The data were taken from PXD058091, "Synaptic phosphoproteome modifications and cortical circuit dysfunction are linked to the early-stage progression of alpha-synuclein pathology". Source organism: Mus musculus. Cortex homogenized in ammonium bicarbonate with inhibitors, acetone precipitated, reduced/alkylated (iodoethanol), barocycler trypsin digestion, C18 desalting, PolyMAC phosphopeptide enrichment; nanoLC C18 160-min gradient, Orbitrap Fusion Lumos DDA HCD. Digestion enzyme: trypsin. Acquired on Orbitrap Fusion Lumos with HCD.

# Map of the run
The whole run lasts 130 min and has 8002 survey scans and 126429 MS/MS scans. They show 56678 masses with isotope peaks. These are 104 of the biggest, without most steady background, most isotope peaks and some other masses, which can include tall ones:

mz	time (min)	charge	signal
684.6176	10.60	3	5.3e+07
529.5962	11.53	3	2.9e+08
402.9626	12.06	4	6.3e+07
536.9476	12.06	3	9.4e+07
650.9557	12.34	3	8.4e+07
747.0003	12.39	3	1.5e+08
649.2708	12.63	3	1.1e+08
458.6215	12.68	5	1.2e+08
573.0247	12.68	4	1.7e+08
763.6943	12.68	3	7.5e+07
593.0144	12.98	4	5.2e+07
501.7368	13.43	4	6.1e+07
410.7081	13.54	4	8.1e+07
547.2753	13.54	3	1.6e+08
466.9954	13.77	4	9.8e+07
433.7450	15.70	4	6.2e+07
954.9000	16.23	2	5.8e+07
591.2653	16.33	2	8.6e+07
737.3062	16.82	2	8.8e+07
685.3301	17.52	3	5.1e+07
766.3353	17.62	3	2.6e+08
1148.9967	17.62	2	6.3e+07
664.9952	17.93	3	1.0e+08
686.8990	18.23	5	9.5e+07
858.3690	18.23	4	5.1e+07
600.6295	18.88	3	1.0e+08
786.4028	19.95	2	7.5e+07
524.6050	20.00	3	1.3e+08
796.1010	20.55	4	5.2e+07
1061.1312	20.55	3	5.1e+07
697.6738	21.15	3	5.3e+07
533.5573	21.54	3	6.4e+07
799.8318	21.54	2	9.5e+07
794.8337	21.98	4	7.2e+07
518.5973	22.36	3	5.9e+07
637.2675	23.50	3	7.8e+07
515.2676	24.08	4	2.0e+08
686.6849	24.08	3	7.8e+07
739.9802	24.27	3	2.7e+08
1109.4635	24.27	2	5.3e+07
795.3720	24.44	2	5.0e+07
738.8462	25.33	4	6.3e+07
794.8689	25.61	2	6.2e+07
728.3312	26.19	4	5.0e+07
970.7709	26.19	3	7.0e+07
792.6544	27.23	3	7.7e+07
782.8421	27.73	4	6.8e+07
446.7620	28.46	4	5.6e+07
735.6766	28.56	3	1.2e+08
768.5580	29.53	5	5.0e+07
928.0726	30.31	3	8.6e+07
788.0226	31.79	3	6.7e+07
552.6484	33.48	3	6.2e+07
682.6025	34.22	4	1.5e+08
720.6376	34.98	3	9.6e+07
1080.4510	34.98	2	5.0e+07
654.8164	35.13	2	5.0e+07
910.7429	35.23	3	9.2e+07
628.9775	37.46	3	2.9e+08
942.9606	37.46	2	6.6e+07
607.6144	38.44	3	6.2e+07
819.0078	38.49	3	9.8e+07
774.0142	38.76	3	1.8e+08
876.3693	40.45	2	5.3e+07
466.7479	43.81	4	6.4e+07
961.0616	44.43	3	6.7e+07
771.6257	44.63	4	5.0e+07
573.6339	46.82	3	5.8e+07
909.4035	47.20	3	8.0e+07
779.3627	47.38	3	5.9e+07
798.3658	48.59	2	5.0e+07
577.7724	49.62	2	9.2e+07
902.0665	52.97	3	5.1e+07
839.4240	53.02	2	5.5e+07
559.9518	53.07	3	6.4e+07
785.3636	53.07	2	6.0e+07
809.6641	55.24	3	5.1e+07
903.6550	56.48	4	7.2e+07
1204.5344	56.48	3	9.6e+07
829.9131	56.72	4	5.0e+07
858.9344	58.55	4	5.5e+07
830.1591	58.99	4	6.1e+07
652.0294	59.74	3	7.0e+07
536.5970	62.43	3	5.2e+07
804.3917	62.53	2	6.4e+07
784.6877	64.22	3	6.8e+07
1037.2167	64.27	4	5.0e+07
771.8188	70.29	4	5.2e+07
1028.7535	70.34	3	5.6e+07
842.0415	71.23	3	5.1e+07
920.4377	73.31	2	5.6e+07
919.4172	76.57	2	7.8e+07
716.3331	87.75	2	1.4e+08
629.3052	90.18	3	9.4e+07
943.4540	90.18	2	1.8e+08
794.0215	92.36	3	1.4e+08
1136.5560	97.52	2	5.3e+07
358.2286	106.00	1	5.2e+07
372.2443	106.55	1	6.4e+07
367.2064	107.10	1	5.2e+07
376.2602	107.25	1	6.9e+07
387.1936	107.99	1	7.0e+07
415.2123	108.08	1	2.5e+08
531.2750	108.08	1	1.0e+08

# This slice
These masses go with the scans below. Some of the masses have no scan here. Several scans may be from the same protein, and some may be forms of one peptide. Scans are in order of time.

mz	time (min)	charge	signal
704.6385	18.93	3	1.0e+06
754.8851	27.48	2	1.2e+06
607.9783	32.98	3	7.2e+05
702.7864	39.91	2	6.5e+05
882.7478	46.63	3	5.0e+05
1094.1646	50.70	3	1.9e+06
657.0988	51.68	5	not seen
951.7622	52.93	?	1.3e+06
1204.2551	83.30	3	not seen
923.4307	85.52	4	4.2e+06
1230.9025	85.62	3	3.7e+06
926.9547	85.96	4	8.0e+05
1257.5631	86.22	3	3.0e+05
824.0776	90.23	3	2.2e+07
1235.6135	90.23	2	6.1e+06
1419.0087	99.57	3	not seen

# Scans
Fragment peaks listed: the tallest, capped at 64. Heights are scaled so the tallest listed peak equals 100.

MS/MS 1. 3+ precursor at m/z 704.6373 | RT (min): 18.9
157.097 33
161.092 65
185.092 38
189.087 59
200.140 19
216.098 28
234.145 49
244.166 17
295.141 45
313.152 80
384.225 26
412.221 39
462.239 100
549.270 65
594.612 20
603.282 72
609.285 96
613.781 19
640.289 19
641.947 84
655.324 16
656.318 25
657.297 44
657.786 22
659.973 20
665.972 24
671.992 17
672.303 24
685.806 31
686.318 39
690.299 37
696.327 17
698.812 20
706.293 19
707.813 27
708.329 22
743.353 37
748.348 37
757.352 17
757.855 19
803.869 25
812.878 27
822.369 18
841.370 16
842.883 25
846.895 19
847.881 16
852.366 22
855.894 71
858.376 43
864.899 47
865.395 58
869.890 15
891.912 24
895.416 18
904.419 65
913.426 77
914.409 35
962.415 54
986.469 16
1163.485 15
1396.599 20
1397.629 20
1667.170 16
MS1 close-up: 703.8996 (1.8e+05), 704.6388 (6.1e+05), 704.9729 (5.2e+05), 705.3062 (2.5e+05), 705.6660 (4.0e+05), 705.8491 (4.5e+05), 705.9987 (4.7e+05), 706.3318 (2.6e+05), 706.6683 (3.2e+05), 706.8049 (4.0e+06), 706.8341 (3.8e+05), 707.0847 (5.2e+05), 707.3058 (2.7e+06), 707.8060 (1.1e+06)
Peak identities: 161.092 [a2], 189.087 [b2], 234.145 [y2], 295.141 [internal-PSQ-H2O], 313.152 [internal-PSQ], 412.221 [internal-PSQV], 462.239 [y4], 549.270 [y5], 613.781 [y11-H2O++], 641.947 [y17+++], 657.297 [y12-H3PO4++], 686.318 [y6], 706.293 [y12++], 707.813 [y13-H3PO4++], 743.353 [y7], 757.352 [y14-H3PO4++], 757.855 [y14-H3PO4++ iso1], 858.376 [y8], 864.899 [y16-H3PO4++], 865.395 [y16-H3PO4++ iso1], 913.426 [y17-H3PO4++], 962.415 [y17++], 986.469 [y9]
Best candidate: STPSQVTS[Phospho]EEKDGHSPMSK, probability 0.95
From: Microtubule-associated protein 1A (Map1a, Q9QYR6)

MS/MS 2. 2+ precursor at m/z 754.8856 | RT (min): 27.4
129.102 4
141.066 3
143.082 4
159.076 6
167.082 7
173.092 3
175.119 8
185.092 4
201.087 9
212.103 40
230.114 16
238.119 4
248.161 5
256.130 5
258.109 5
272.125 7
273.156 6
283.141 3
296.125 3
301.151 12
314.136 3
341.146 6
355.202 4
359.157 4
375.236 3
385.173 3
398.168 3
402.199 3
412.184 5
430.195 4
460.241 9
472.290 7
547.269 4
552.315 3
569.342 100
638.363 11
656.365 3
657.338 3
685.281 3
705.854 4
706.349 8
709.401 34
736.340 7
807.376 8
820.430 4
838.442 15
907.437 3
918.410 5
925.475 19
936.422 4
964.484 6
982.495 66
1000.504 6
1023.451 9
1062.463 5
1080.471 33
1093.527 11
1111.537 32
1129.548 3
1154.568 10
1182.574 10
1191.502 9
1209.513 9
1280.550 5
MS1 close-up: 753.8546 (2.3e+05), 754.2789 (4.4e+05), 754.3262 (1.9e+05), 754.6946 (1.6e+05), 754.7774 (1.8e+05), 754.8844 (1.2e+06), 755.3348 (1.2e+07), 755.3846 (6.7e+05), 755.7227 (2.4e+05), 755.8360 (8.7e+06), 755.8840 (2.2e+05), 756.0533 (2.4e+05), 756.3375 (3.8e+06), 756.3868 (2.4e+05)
Peak identities: 129.102 [y1-H2O], 248.161 [y2], 355.202 [b4], 460.241 [y4], 638.363 [y6-H2O], 656.365 [y6], 982.495 [y9-H2O], 1000.504 [y9], 1129.548 [b12-NH3], 1154.568 [y11]
Best candidate: VPSAPGQESPVPDTK, probability 0.90
From: Microtubule-associated protein 1A (Map1a, Q9QYR6)

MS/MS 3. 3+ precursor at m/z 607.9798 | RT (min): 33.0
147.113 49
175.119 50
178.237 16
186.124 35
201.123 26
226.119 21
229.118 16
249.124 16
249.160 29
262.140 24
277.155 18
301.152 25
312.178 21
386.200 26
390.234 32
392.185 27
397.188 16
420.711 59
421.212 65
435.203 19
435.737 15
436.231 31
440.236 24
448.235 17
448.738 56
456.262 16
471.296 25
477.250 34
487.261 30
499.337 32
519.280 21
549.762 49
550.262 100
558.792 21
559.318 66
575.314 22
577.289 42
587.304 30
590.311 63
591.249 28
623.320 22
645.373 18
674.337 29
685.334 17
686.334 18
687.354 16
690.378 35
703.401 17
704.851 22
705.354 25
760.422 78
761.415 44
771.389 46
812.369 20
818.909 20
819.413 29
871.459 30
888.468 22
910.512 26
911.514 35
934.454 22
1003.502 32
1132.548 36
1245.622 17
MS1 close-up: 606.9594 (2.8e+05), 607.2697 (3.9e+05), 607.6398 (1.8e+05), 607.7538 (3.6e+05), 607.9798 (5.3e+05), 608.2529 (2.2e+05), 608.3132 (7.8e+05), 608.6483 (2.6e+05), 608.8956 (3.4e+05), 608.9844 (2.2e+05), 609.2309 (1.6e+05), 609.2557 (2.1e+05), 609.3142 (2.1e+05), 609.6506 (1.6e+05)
Peak identities: 147.113 [y1], 186.124 [b2], 262.140 [y2], 301.152 [b3], 390.234 [y3], 435.737 [y8-H2O++], 436.231 [y8-NH3++], 519.280 [y4], 577.289 [b5], 590.311 [y5], 623.320 [y11++], 690.378 [b6], 703.401 [y6], 704.851 [y12++], 705.354 [y12++ iso1], 760.422 [y7], 818.909 [y14++], 819.413 [b7], 871.459 [y8-NH3], 888.468 [y8], 934.454 [b8], 1003.502 [y9], 1132.548 [y10], 1245.622 [y11]
Best candidate: GKDLYLEDQGLAEKDK, probability 0.99
From: Microtubule-associated protein 1A (Map1a, Q9QYR6)

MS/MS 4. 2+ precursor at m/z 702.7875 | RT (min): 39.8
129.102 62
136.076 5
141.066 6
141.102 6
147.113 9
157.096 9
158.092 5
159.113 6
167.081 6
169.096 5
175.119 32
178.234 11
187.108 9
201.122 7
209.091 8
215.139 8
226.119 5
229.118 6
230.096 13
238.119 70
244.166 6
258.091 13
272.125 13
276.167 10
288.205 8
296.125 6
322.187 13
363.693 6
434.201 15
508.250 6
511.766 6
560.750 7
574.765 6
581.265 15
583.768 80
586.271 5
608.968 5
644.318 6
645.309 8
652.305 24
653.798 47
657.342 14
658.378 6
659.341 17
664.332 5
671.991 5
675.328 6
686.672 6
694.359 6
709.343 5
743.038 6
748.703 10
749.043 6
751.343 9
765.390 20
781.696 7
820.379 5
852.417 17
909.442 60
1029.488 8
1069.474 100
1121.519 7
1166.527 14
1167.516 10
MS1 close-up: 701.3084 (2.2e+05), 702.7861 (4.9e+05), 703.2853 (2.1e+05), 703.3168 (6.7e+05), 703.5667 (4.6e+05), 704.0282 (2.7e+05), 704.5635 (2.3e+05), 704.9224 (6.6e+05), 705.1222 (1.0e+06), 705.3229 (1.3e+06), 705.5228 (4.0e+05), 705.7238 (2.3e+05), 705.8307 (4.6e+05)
Peak identities: 141.066 [b2-H3PO4], 141.102 [internal-AP-CO], 158.092 [y1-NH3], 169.096 [internal-AP], 175.119 [y1], 201.122 [internal-SL], 230.096 [internal-PC[Carbamidomethyl]-CO], 238.119 [b3-H3PO4], 258.091 [internal-PC[Carbamidomethyl]], 434.201 [y4], 574.765 [y11-H2O++], 581.265 [y5], 583.768 [y11++], 652.305 [y6], 653.798 [prec-H3PO4++], 765.390 [y7], 852.417 [y8], 909.442 [y9], 1069.474 [y10], 1166.527 [y11]
Best candidate: S[Phospho]APC[Carbamidomethyl]GSLAFSGDR, probability 0.99
From: Microtubule-associated protein 1A (Map1a, Q9QYR6)

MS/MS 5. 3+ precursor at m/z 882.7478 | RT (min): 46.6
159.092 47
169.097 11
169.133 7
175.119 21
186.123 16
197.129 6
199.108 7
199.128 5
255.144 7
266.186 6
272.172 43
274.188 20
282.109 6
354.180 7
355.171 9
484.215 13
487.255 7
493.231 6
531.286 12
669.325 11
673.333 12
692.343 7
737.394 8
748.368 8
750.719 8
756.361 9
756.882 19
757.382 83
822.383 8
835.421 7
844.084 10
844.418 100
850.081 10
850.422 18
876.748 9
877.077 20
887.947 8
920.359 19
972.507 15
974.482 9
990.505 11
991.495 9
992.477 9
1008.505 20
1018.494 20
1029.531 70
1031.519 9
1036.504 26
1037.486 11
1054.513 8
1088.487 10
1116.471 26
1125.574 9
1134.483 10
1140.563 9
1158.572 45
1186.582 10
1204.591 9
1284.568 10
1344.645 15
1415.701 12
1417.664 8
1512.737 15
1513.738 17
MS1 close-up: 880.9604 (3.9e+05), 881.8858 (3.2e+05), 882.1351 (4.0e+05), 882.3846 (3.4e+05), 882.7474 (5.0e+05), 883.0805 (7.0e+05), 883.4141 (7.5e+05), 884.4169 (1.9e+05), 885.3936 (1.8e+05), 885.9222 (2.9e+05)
Peak identities: 159.092 [immonium W], 169.097 [internal-PA], 169.133 [internal-PV-CO], 175.119 [y1], 186.123 [internal-GK], 197.129 [internal-PV], 199.108 [internal-PT], 274.188 [y2], 484.215 [internal-PAWE], 531.286 [y4], 748.368 [y13-NH3++], 756.882 [y13++], 757.382 [y6], 844.418 [y7], 850.081 [prec-H3PO4+++], 850.422 [prec-H3PO4+++ iso1], 876.748 [prec-H2O+++], 877.077 [prec-NH3+++], 920.359 [b8-H2O], 972.507 [y8], 1029.531 [y9], 1036.504 [b10-H3PO4], 1116.471 [b10-H2O], 1134.483 [b10], 1140.563 [y10-H2O], 1158.572 [y10], 1204.591 [b12-H3PO4], 1284.568 [b12-H2O], 1344.645 [y11], 1415.701 [y12], 1512.737 [y13], 1513.738 [y13 iso1]
Best candidate: ETS[Phospho]PTRGEPVPAWEGKSPEQEVR, probability 0.65; else ET[Phospho]SPTRGEPVPAWEGKSPEQEVR, probability 0.20; else ETSPT[Phospho]RGEPVPAWEGKSPEQEVR, probability 0.10
From: Microtubule-associated protein 1A (Map1a, Q9QYR6)

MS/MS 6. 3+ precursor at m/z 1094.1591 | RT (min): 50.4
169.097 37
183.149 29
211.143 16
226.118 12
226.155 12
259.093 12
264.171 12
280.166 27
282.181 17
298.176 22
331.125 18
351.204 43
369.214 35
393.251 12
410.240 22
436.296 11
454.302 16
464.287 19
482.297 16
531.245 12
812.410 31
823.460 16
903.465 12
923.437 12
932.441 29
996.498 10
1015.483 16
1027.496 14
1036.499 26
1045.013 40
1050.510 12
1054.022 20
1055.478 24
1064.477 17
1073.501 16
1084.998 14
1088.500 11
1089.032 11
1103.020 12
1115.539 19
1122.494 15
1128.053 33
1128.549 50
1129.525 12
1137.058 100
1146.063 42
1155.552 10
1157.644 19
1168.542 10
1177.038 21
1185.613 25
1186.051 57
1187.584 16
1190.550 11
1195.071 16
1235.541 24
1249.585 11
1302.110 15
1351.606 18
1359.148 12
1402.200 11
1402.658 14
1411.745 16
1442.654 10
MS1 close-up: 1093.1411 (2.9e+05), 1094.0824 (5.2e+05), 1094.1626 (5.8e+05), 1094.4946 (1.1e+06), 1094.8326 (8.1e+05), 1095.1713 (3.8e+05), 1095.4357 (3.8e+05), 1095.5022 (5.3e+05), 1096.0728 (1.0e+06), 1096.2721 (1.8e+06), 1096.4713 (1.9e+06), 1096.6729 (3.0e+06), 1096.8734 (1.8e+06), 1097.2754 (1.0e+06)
Peak identities: 169.097 [b2], 226.155 [y2-H2O], 264.171 [b3-H2O], 280.166 [internal-PIS-H2O], 282.181 [b3], 298.176 [internal-PIS], 331.125 [internal-SQD], 351.204 [b4-H2O], 369.214 [b4], 410.240 [y4-H3PO4], 454.302 [a5], 464.287 [b5-H2O], 482.297 [b5], 812.410 [b8], 903.465 [y7-H2O], 1036.499 [y8], 1054.022 [y20-H3PO4++], 1088.500 [prec-NH3+++], 1103.020 [y20++], 1115.539 [y9-H2O], 1186.051 [y22-H3PO4++], 1190.550 [y10]
Best candidate: APISLSQDPS[Phospho]PPLNGSTTSC[Carbamidomethyl]GPDRRTPS[Phospho]PK, probability 0.60; else APISLSQDPSPPLNGSTTSC[Carbamidomethyl]GPDRRT[Phospho]PS[Phospho]PK, probability 0.10; else APISLSQDPS[Phospho]PPLNGSTTSC[Carbamidomethyl]GPDRRT[Phospho]PSPK, probability 0.10; else something else, probability 0.20
From: Microtubule-associated protein 1A (Map1a, Q9QYR6), if the peptide is right

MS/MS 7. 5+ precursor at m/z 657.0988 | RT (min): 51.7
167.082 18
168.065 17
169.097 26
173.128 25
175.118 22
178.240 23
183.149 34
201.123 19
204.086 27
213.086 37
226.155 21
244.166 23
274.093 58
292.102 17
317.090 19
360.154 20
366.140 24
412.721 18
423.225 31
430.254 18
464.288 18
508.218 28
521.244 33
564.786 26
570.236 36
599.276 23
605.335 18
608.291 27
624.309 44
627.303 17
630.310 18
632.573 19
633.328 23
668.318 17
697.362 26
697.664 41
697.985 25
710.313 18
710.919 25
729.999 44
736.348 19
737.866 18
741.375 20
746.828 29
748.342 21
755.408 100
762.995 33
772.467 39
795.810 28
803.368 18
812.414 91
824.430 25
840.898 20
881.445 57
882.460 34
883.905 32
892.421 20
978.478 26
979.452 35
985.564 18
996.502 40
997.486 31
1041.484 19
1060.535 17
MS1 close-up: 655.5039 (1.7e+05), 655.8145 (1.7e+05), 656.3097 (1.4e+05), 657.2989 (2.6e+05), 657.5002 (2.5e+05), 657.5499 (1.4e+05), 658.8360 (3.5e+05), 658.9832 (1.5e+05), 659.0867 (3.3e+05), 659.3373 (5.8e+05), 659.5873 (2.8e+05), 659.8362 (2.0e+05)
Peak identities: -
Best candidate: not identified

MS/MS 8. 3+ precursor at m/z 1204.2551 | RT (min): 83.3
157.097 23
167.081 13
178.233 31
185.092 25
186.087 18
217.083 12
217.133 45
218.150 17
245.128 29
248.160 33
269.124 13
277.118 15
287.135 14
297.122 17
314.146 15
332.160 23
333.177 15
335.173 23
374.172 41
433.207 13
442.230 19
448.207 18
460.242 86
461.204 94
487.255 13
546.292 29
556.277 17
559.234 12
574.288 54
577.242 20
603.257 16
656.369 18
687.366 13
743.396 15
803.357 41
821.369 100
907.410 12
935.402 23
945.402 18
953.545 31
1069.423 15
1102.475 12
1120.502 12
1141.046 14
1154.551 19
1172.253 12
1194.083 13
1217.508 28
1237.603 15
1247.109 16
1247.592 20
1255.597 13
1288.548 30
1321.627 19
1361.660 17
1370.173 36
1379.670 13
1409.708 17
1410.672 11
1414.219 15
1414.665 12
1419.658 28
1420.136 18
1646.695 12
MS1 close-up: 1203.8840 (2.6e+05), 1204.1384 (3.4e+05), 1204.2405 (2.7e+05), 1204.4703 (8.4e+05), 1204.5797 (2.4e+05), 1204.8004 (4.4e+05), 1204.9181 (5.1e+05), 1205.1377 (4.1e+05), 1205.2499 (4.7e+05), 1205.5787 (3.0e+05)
Peak identities: 157.097 [a2], 167.081 [b2-H2O], 185.092 [b2], 248.160 [y2], 314.146 [b3-H2O], 332.160 [b3], 374.172 [internal-PFE], 433.207 [a4], 442.230 [y4-H2O], 460.242 [y4], 461.204 [b4], 487.255 [internal-PFEI], 546.292 [a5], 556.277 [b5-H2O], 574.288 [b5], 656.369 [y6], 687.366 [b6], 743.396 [y7], 1141.046 [b21-H2O++], 1154.551 [y11], 1194.083 [y23-H3PO4++], 1237.603 [y24-H3PO4++], 1321.627 [y26-H3PO4++], 1370.173 [b26++], 1409.708 [y14], 1410.672 [y27-NH3++]
Best candidate: SPFEIISPPASPPEMT[Phospho]GQRVPSAPGQESPVPDTK, probability 0.35; else SPFEIISPPAS[Phospho]PPEMTGQRVPSAPGQESPVPDTK, probability 0.30; else SPFEIISPPASPPEMTGQRVPS[Phospho]APGQESPVPDTK, probability 0.20
From: Microtubule-associated protein 1A (Map1a, Q9QYR6)

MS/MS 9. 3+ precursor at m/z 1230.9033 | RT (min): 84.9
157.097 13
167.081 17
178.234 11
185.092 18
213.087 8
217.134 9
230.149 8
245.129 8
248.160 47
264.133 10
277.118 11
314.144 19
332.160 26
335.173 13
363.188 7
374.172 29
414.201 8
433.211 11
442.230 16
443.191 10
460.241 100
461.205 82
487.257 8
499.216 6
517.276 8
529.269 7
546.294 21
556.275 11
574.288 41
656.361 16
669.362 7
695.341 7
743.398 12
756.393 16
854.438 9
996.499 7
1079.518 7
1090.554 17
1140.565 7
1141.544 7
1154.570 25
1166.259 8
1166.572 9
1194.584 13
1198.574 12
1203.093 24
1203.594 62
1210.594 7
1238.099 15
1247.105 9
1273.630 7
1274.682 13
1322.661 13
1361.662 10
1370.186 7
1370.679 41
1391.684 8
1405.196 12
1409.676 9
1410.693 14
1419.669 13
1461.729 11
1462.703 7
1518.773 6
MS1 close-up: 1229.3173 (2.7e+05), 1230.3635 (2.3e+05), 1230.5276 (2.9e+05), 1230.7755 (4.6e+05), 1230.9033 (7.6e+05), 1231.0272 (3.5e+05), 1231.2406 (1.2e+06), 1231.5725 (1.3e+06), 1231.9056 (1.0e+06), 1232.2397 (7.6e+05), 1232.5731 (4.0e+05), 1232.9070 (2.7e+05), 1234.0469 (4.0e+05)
Relative to scan 2, the neutral mass is about 2181.93 Da heavier. Recurring here: that scan's y2, y4, y6 and y11.
Peak identities: 157.097 [a2], 167.081 [b2-H2O], 185.092 [b2], 213.087 [internal-PD], 217.134 [internal-PF-CO], 230.149 [y2-H2O], 245.129 [internal-PF], 248.160 [y2], 277.118 [internal-FE], 332.160 [b3], 363.188 [y3], 374.172 [internal-PFE], 433.211 [a4], 442.230 [y4-H2O], 443.191 [b4-H2O], 460.241 [y4], 461.205 [b4], 487.257 [internal-PFEI], 499.216 [internal-PGQES], 546.294 [a5], 556.275 [b5-H2O], 574.288 [b5], 656.361 [y6], 669.362 [b6-H2O], 743.398 [y7], 756.393 [b7-H3PO4], 1154.570 [y11], 1194.584 [y23-NH3++], 1203.093 [y23++], 1203.594 [y23++ iso1], 1370.186 [y27-H3PO4++], 1391.684 [y14-H2O]
Best candidate: SPFEIIS[Phospho]PPAS[Phospho]PPEMTGQRVPSAPGQESPVPDTK, probability 0.90
From: Microtubule-associated protein 1A (Map1a, Q9QYR6)

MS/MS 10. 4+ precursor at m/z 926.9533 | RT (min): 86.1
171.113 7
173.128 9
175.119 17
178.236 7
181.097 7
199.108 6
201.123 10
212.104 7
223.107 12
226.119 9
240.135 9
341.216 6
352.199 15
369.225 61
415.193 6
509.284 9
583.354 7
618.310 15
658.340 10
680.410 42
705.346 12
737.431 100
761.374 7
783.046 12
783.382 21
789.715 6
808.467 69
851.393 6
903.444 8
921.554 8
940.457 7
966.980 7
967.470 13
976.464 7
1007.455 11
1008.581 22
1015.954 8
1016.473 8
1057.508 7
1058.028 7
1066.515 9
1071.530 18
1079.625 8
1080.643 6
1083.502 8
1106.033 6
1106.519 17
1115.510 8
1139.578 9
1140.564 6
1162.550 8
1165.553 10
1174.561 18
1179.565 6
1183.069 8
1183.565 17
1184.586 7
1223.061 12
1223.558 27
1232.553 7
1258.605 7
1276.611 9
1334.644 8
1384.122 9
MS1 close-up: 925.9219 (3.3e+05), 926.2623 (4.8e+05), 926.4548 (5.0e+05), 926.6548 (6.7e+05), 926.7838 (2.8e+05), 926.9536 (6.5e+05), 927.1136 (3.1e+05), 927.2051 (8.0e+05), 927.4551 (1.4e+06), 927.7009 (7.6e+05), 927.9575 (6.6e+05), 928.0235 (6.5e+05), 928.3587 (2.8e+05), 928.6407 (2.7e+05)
Peak identities: 171.113 [internal-AV], 173.128 [internal-LS-CO], 175.119 [y1], 181.097 [internal-TP-H2O], 199.108 [internal-TP], 201.123 [internal-LS], 212.104 [internal-PN], 226.119 [internal-AGP], 352.199 [y3-NH3], 369.225 [y3], 583.354 [y5], 658.340 [b6], 680.410 [y6], 737.431 [y7], 808.467 [y8], 903.444 [b9], 921.554 [y9], 966.980 [b19-H3PO4++], 1007.455 [b19-NH3++], 1008.581 [y10], 1015.954 [b19++], 1058.028 [y20++], 1071.530 [b11-H3PO4], 1079.625 [y11], 1183.069 [b23-H3PO4++], 1183.565 [b23-H3PO4++ iso1], 1223.061 [b23-H2O++], 1223.558 [b23-NH3++], 1384.122 [b26-NH3++]
Best candidate: SAEKELSSAVS[Phospho]PPNLHSDTPTFSYASLAGPTIPPR, probability 0.85; else something else, probability 0.15
From: Microtubule-associated protein 1A (Map1a, Q9QYR6)

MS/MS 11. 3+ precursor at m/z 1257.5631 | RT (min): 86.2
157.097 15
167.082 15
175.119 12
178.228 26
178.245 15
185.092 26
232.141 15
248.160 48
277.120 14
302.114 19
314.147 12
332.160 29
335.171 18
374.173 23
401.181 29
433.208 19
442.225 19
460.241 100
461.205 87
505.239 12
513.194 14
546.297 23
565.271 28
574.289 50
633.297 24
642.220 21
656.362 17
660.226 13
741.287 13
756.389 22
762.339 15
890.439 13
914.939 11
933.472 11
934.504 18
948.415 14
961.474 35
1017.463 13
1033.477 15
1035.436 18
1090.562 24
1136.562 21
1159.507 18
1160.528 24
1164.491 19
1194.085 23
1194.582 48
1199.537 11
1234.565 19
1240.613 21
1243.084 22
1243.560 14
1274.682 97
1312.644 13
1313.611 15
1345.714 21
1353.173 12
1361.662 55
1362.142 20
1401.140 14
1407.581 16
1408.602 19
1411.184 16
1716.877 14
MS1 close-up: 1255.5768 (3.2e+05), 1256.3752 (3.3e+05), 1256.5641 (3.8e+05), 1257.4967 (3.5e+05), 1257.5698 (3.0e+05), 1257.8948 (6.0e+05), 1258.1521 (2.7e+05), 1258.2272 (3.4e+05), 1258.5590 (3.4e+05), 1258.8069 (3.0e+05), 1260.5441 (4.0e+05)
Relative to scan 9, this peptide measures about 79.98 Da heavier. Shared peaks include scan 9's b2, b3, b4, b5, y2, y4 and y6. Shifted by that mass, divided by the ion's charge: scan 9's y23++ to 1243.084.
Peak identities: 157.097 [a2], 167.082 [b2-H2O], 185.092 [b2], 248.160 [y2], 314.147 [b3-H2O], 332.160 [b3], 374.173 [internal-PFE], 433.208 [a4], 442.225 [y4-H2O], 460.241 [y4], 461.205 [b4], 546.297 [a5], 574.289 [b5], 656.362 [y6], 756.389 [b7-H3PO4], 1136.562 [y11-H3PO4], 1194.085 [y23-H3PO4++], 1194.582 [y23-H3PO4++ iso1], 1234.565 [y23-NH3++], 1243.084 [y23++], 1401.140 [b26-H2O++]
Best candidate: SPFEIIS[Phospho]PPAS[Phospho]PPEMTGQRVPSAPGQES[Phospho]PVPDTK, probability 0.85; else something else, probability 0.15
From: Microtubule-associated protein 1A (Map1a, Q9QYR6)

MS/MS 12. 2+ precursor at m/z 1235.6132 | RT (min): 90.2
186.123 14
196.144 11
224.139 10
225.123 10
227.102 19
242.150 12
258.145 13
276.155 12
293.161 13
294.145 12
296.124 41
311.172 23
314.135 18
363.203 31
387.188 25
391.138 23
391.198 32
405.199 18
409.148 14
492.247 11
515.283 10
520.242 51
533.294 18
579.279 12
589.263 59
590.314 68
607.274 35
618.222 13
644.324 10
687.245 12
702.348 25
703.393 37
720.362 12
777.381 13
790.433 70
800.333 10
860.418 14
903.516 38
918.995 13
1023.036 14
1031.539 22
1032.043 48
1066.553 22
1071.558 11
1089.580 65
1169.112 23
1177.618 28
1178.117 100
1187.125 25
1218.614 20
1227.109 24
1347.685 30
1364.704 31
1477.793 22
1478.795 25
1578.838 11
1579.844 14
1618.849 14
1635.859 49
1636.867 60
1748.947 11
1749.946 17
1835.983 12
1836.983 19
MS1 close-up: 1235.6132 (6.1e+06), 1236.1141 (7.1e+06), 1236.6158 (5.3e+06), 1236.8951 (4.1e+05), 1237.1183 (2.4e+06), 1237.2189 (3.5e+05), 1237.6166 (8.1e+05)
Peak identities: 186.123 [internal-GK], 224.139 [b2-H2O], 225.123 [b2-NH3], 227.102 [internal-PE], 242.150 [b2], 258.145 [y2-H2O], 276.155 [y2], 296.124 [internal-PES-H2O], 311.172 [b3-H3PO4], 314.135 [internal-PES], 387.188 [y3-H2O], 391.138 [b3-H2O], 405.199 [y3], 409.148 [b3], 515.283 [y4-H2O], 533.294 [y4], 590.314 [y5], 618.222 [b5-NH3], 703.393 [y6], 790.433 [y7], 903.516 [y8], 1023.036 [y19-NH3++], 1031.539 [y19++], 1032.043 [y19++ iso1], 1071.558 [y10-H2O], 1089.580 [y10], 1227.109 [prec-NH3++], 1347.685 [y12-NH3], 1364.704 [y12], 1477.793 [y13], 1478.795 [y13 iso1], 1578.838 [y14], 1579.844 [y14 iso1], 1618.849 [y15-NH3], 1635.859 [y15], 1636.867 [y15 iso1], 1748.947 [y16], 1749.946 [y16 iso1], 1835.983 [y17], 1836.983 [y17 iso1]
Best candidate: QLS[Phospho]PESLGTLQFGELSLGKEEK, probability 0.99
From: Microtubule-associated protein 1A (Map1a, Q9QYR6)

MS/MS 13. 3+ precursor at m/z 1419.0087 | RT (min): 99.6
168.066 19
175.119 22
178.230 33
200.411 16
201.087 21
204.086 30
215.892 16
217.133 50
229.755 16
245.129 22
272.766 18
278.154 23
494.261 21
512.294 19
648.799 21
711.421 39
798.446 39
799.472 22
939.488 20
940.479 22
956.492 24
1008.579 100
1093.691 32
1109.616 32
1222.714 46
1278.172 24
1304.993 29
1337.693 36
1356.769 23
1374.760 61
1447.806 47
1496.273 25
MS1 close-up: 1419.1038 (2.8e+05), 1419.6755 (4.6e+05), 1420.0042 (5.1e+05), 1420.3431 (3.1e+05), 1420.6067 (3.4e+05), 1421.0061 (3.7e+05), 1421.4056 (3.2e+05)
Peak identities: 175.119 [y1], 201.087 [internal-AE], 217.133 [a2], 245.129 [b2], 494.261 [internal-PPGLE], 512.294 [b5], 711.421 [y7], 798.446 [y8], 940.479 [b9], 1008.579 [y10], 1109.616 [y11], 1222.714 [y12]
Best candidate: FPPGLEVAEQS[Phospho]SGELGPGNEPAAHS[Phospho]LWDLTPLSPAPLASR, probability 0.30; else FPPGLEVAEQSS[Phospho]GELGPGNEPAAHS[Phospho]LWDLTPLSPAPLASR, probability 0.25; else FPPGLEVAEQS[Phospho]S[Phospho]GELGPGNEPAAHSLWDLTPLSPAPLASR, probability 0.05; else something else, probability 0.40
From: Microtubule-associated protein 1A (Map1a, Q9QYR6), if the peptide is right

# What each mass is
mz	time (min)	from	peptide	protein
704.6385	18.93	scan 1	STPSQVTS[Phospho]EEKDGHSPMSK	Map1a
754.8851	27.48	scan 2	VPSAPGQESPVPDTK	Map1a
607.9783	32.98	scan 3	GKDLYLEDQGLAEKDK	Map1a
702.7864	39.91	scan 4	S[Phospho]APC[Carbamidomethyl]GSLAFSGDR	Map1a
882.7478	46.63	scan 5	ETS[Phospho]PTRGEPVPAWEGKSPEQEVR (site uncertain)	Map1a
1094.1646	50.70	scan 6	APISLSQDPS[Phospho]PPLNGSTTSC[Carbamidomethyl]GPDRRTPS[Phospho]PK (uncertain)	Map1a, if the peptide is right
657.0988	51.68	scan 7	unassigned	-
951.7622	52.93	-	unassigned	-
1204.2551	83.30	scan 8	SPFEIISPPASPPEMT[Phospho]GQRVPSAPGQESPVPDTK (site uncertain)	Map1a
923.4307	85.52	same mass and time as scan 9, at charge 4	SPFEIIS[Phospho]PPAS[Phospho]PPEMTGQRVPSAPGQESPVPDTK	Map1a
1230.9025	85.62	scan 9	SPFEIIS[Phospho]PPAS[Phospho]PPEMTGQRVPSAPGQESPVPDTK	Map1a
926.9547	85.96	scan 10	SAEKELSSAVS[Phospho]PPNLHSDTPTFSYASLAGPTIPPR	Map1a
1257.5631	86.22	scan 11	SPFEIIS[Phospho]PPAS[Phospho]PPEMTGQRVPSAPGQES[Phospho]PVPDTK	Map1a
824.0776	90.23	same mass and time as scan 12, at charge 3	QLS[Phospho]PESLGTLQFGELSLGKEEK	Map1a
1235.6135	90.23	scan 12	QLS[Phospho]PESLGTLQFGELSLGKEEK	Map1a
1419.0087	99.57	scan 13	FPPGLEVAEQS[Phospho]SGELGPGNEPAAHS[Phospho]LWDLTPLSPAPLASR (only a guess)	Map1a, if the peptide is right

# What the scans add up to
- Scans 1, 2, 3, 4, 5, 8, 9, 10, 11 and 12: 8 peptides of Microtubule-associated protein 1A (Map1a, Q9QYR6). These scans cover residues 1203-1224, 1417-1432, 1632-1654, 1762-1795, 1983-2017, 2162-2174 and 2623-2641 of its 2776 residues. Scans 6 and 13 may belong here too.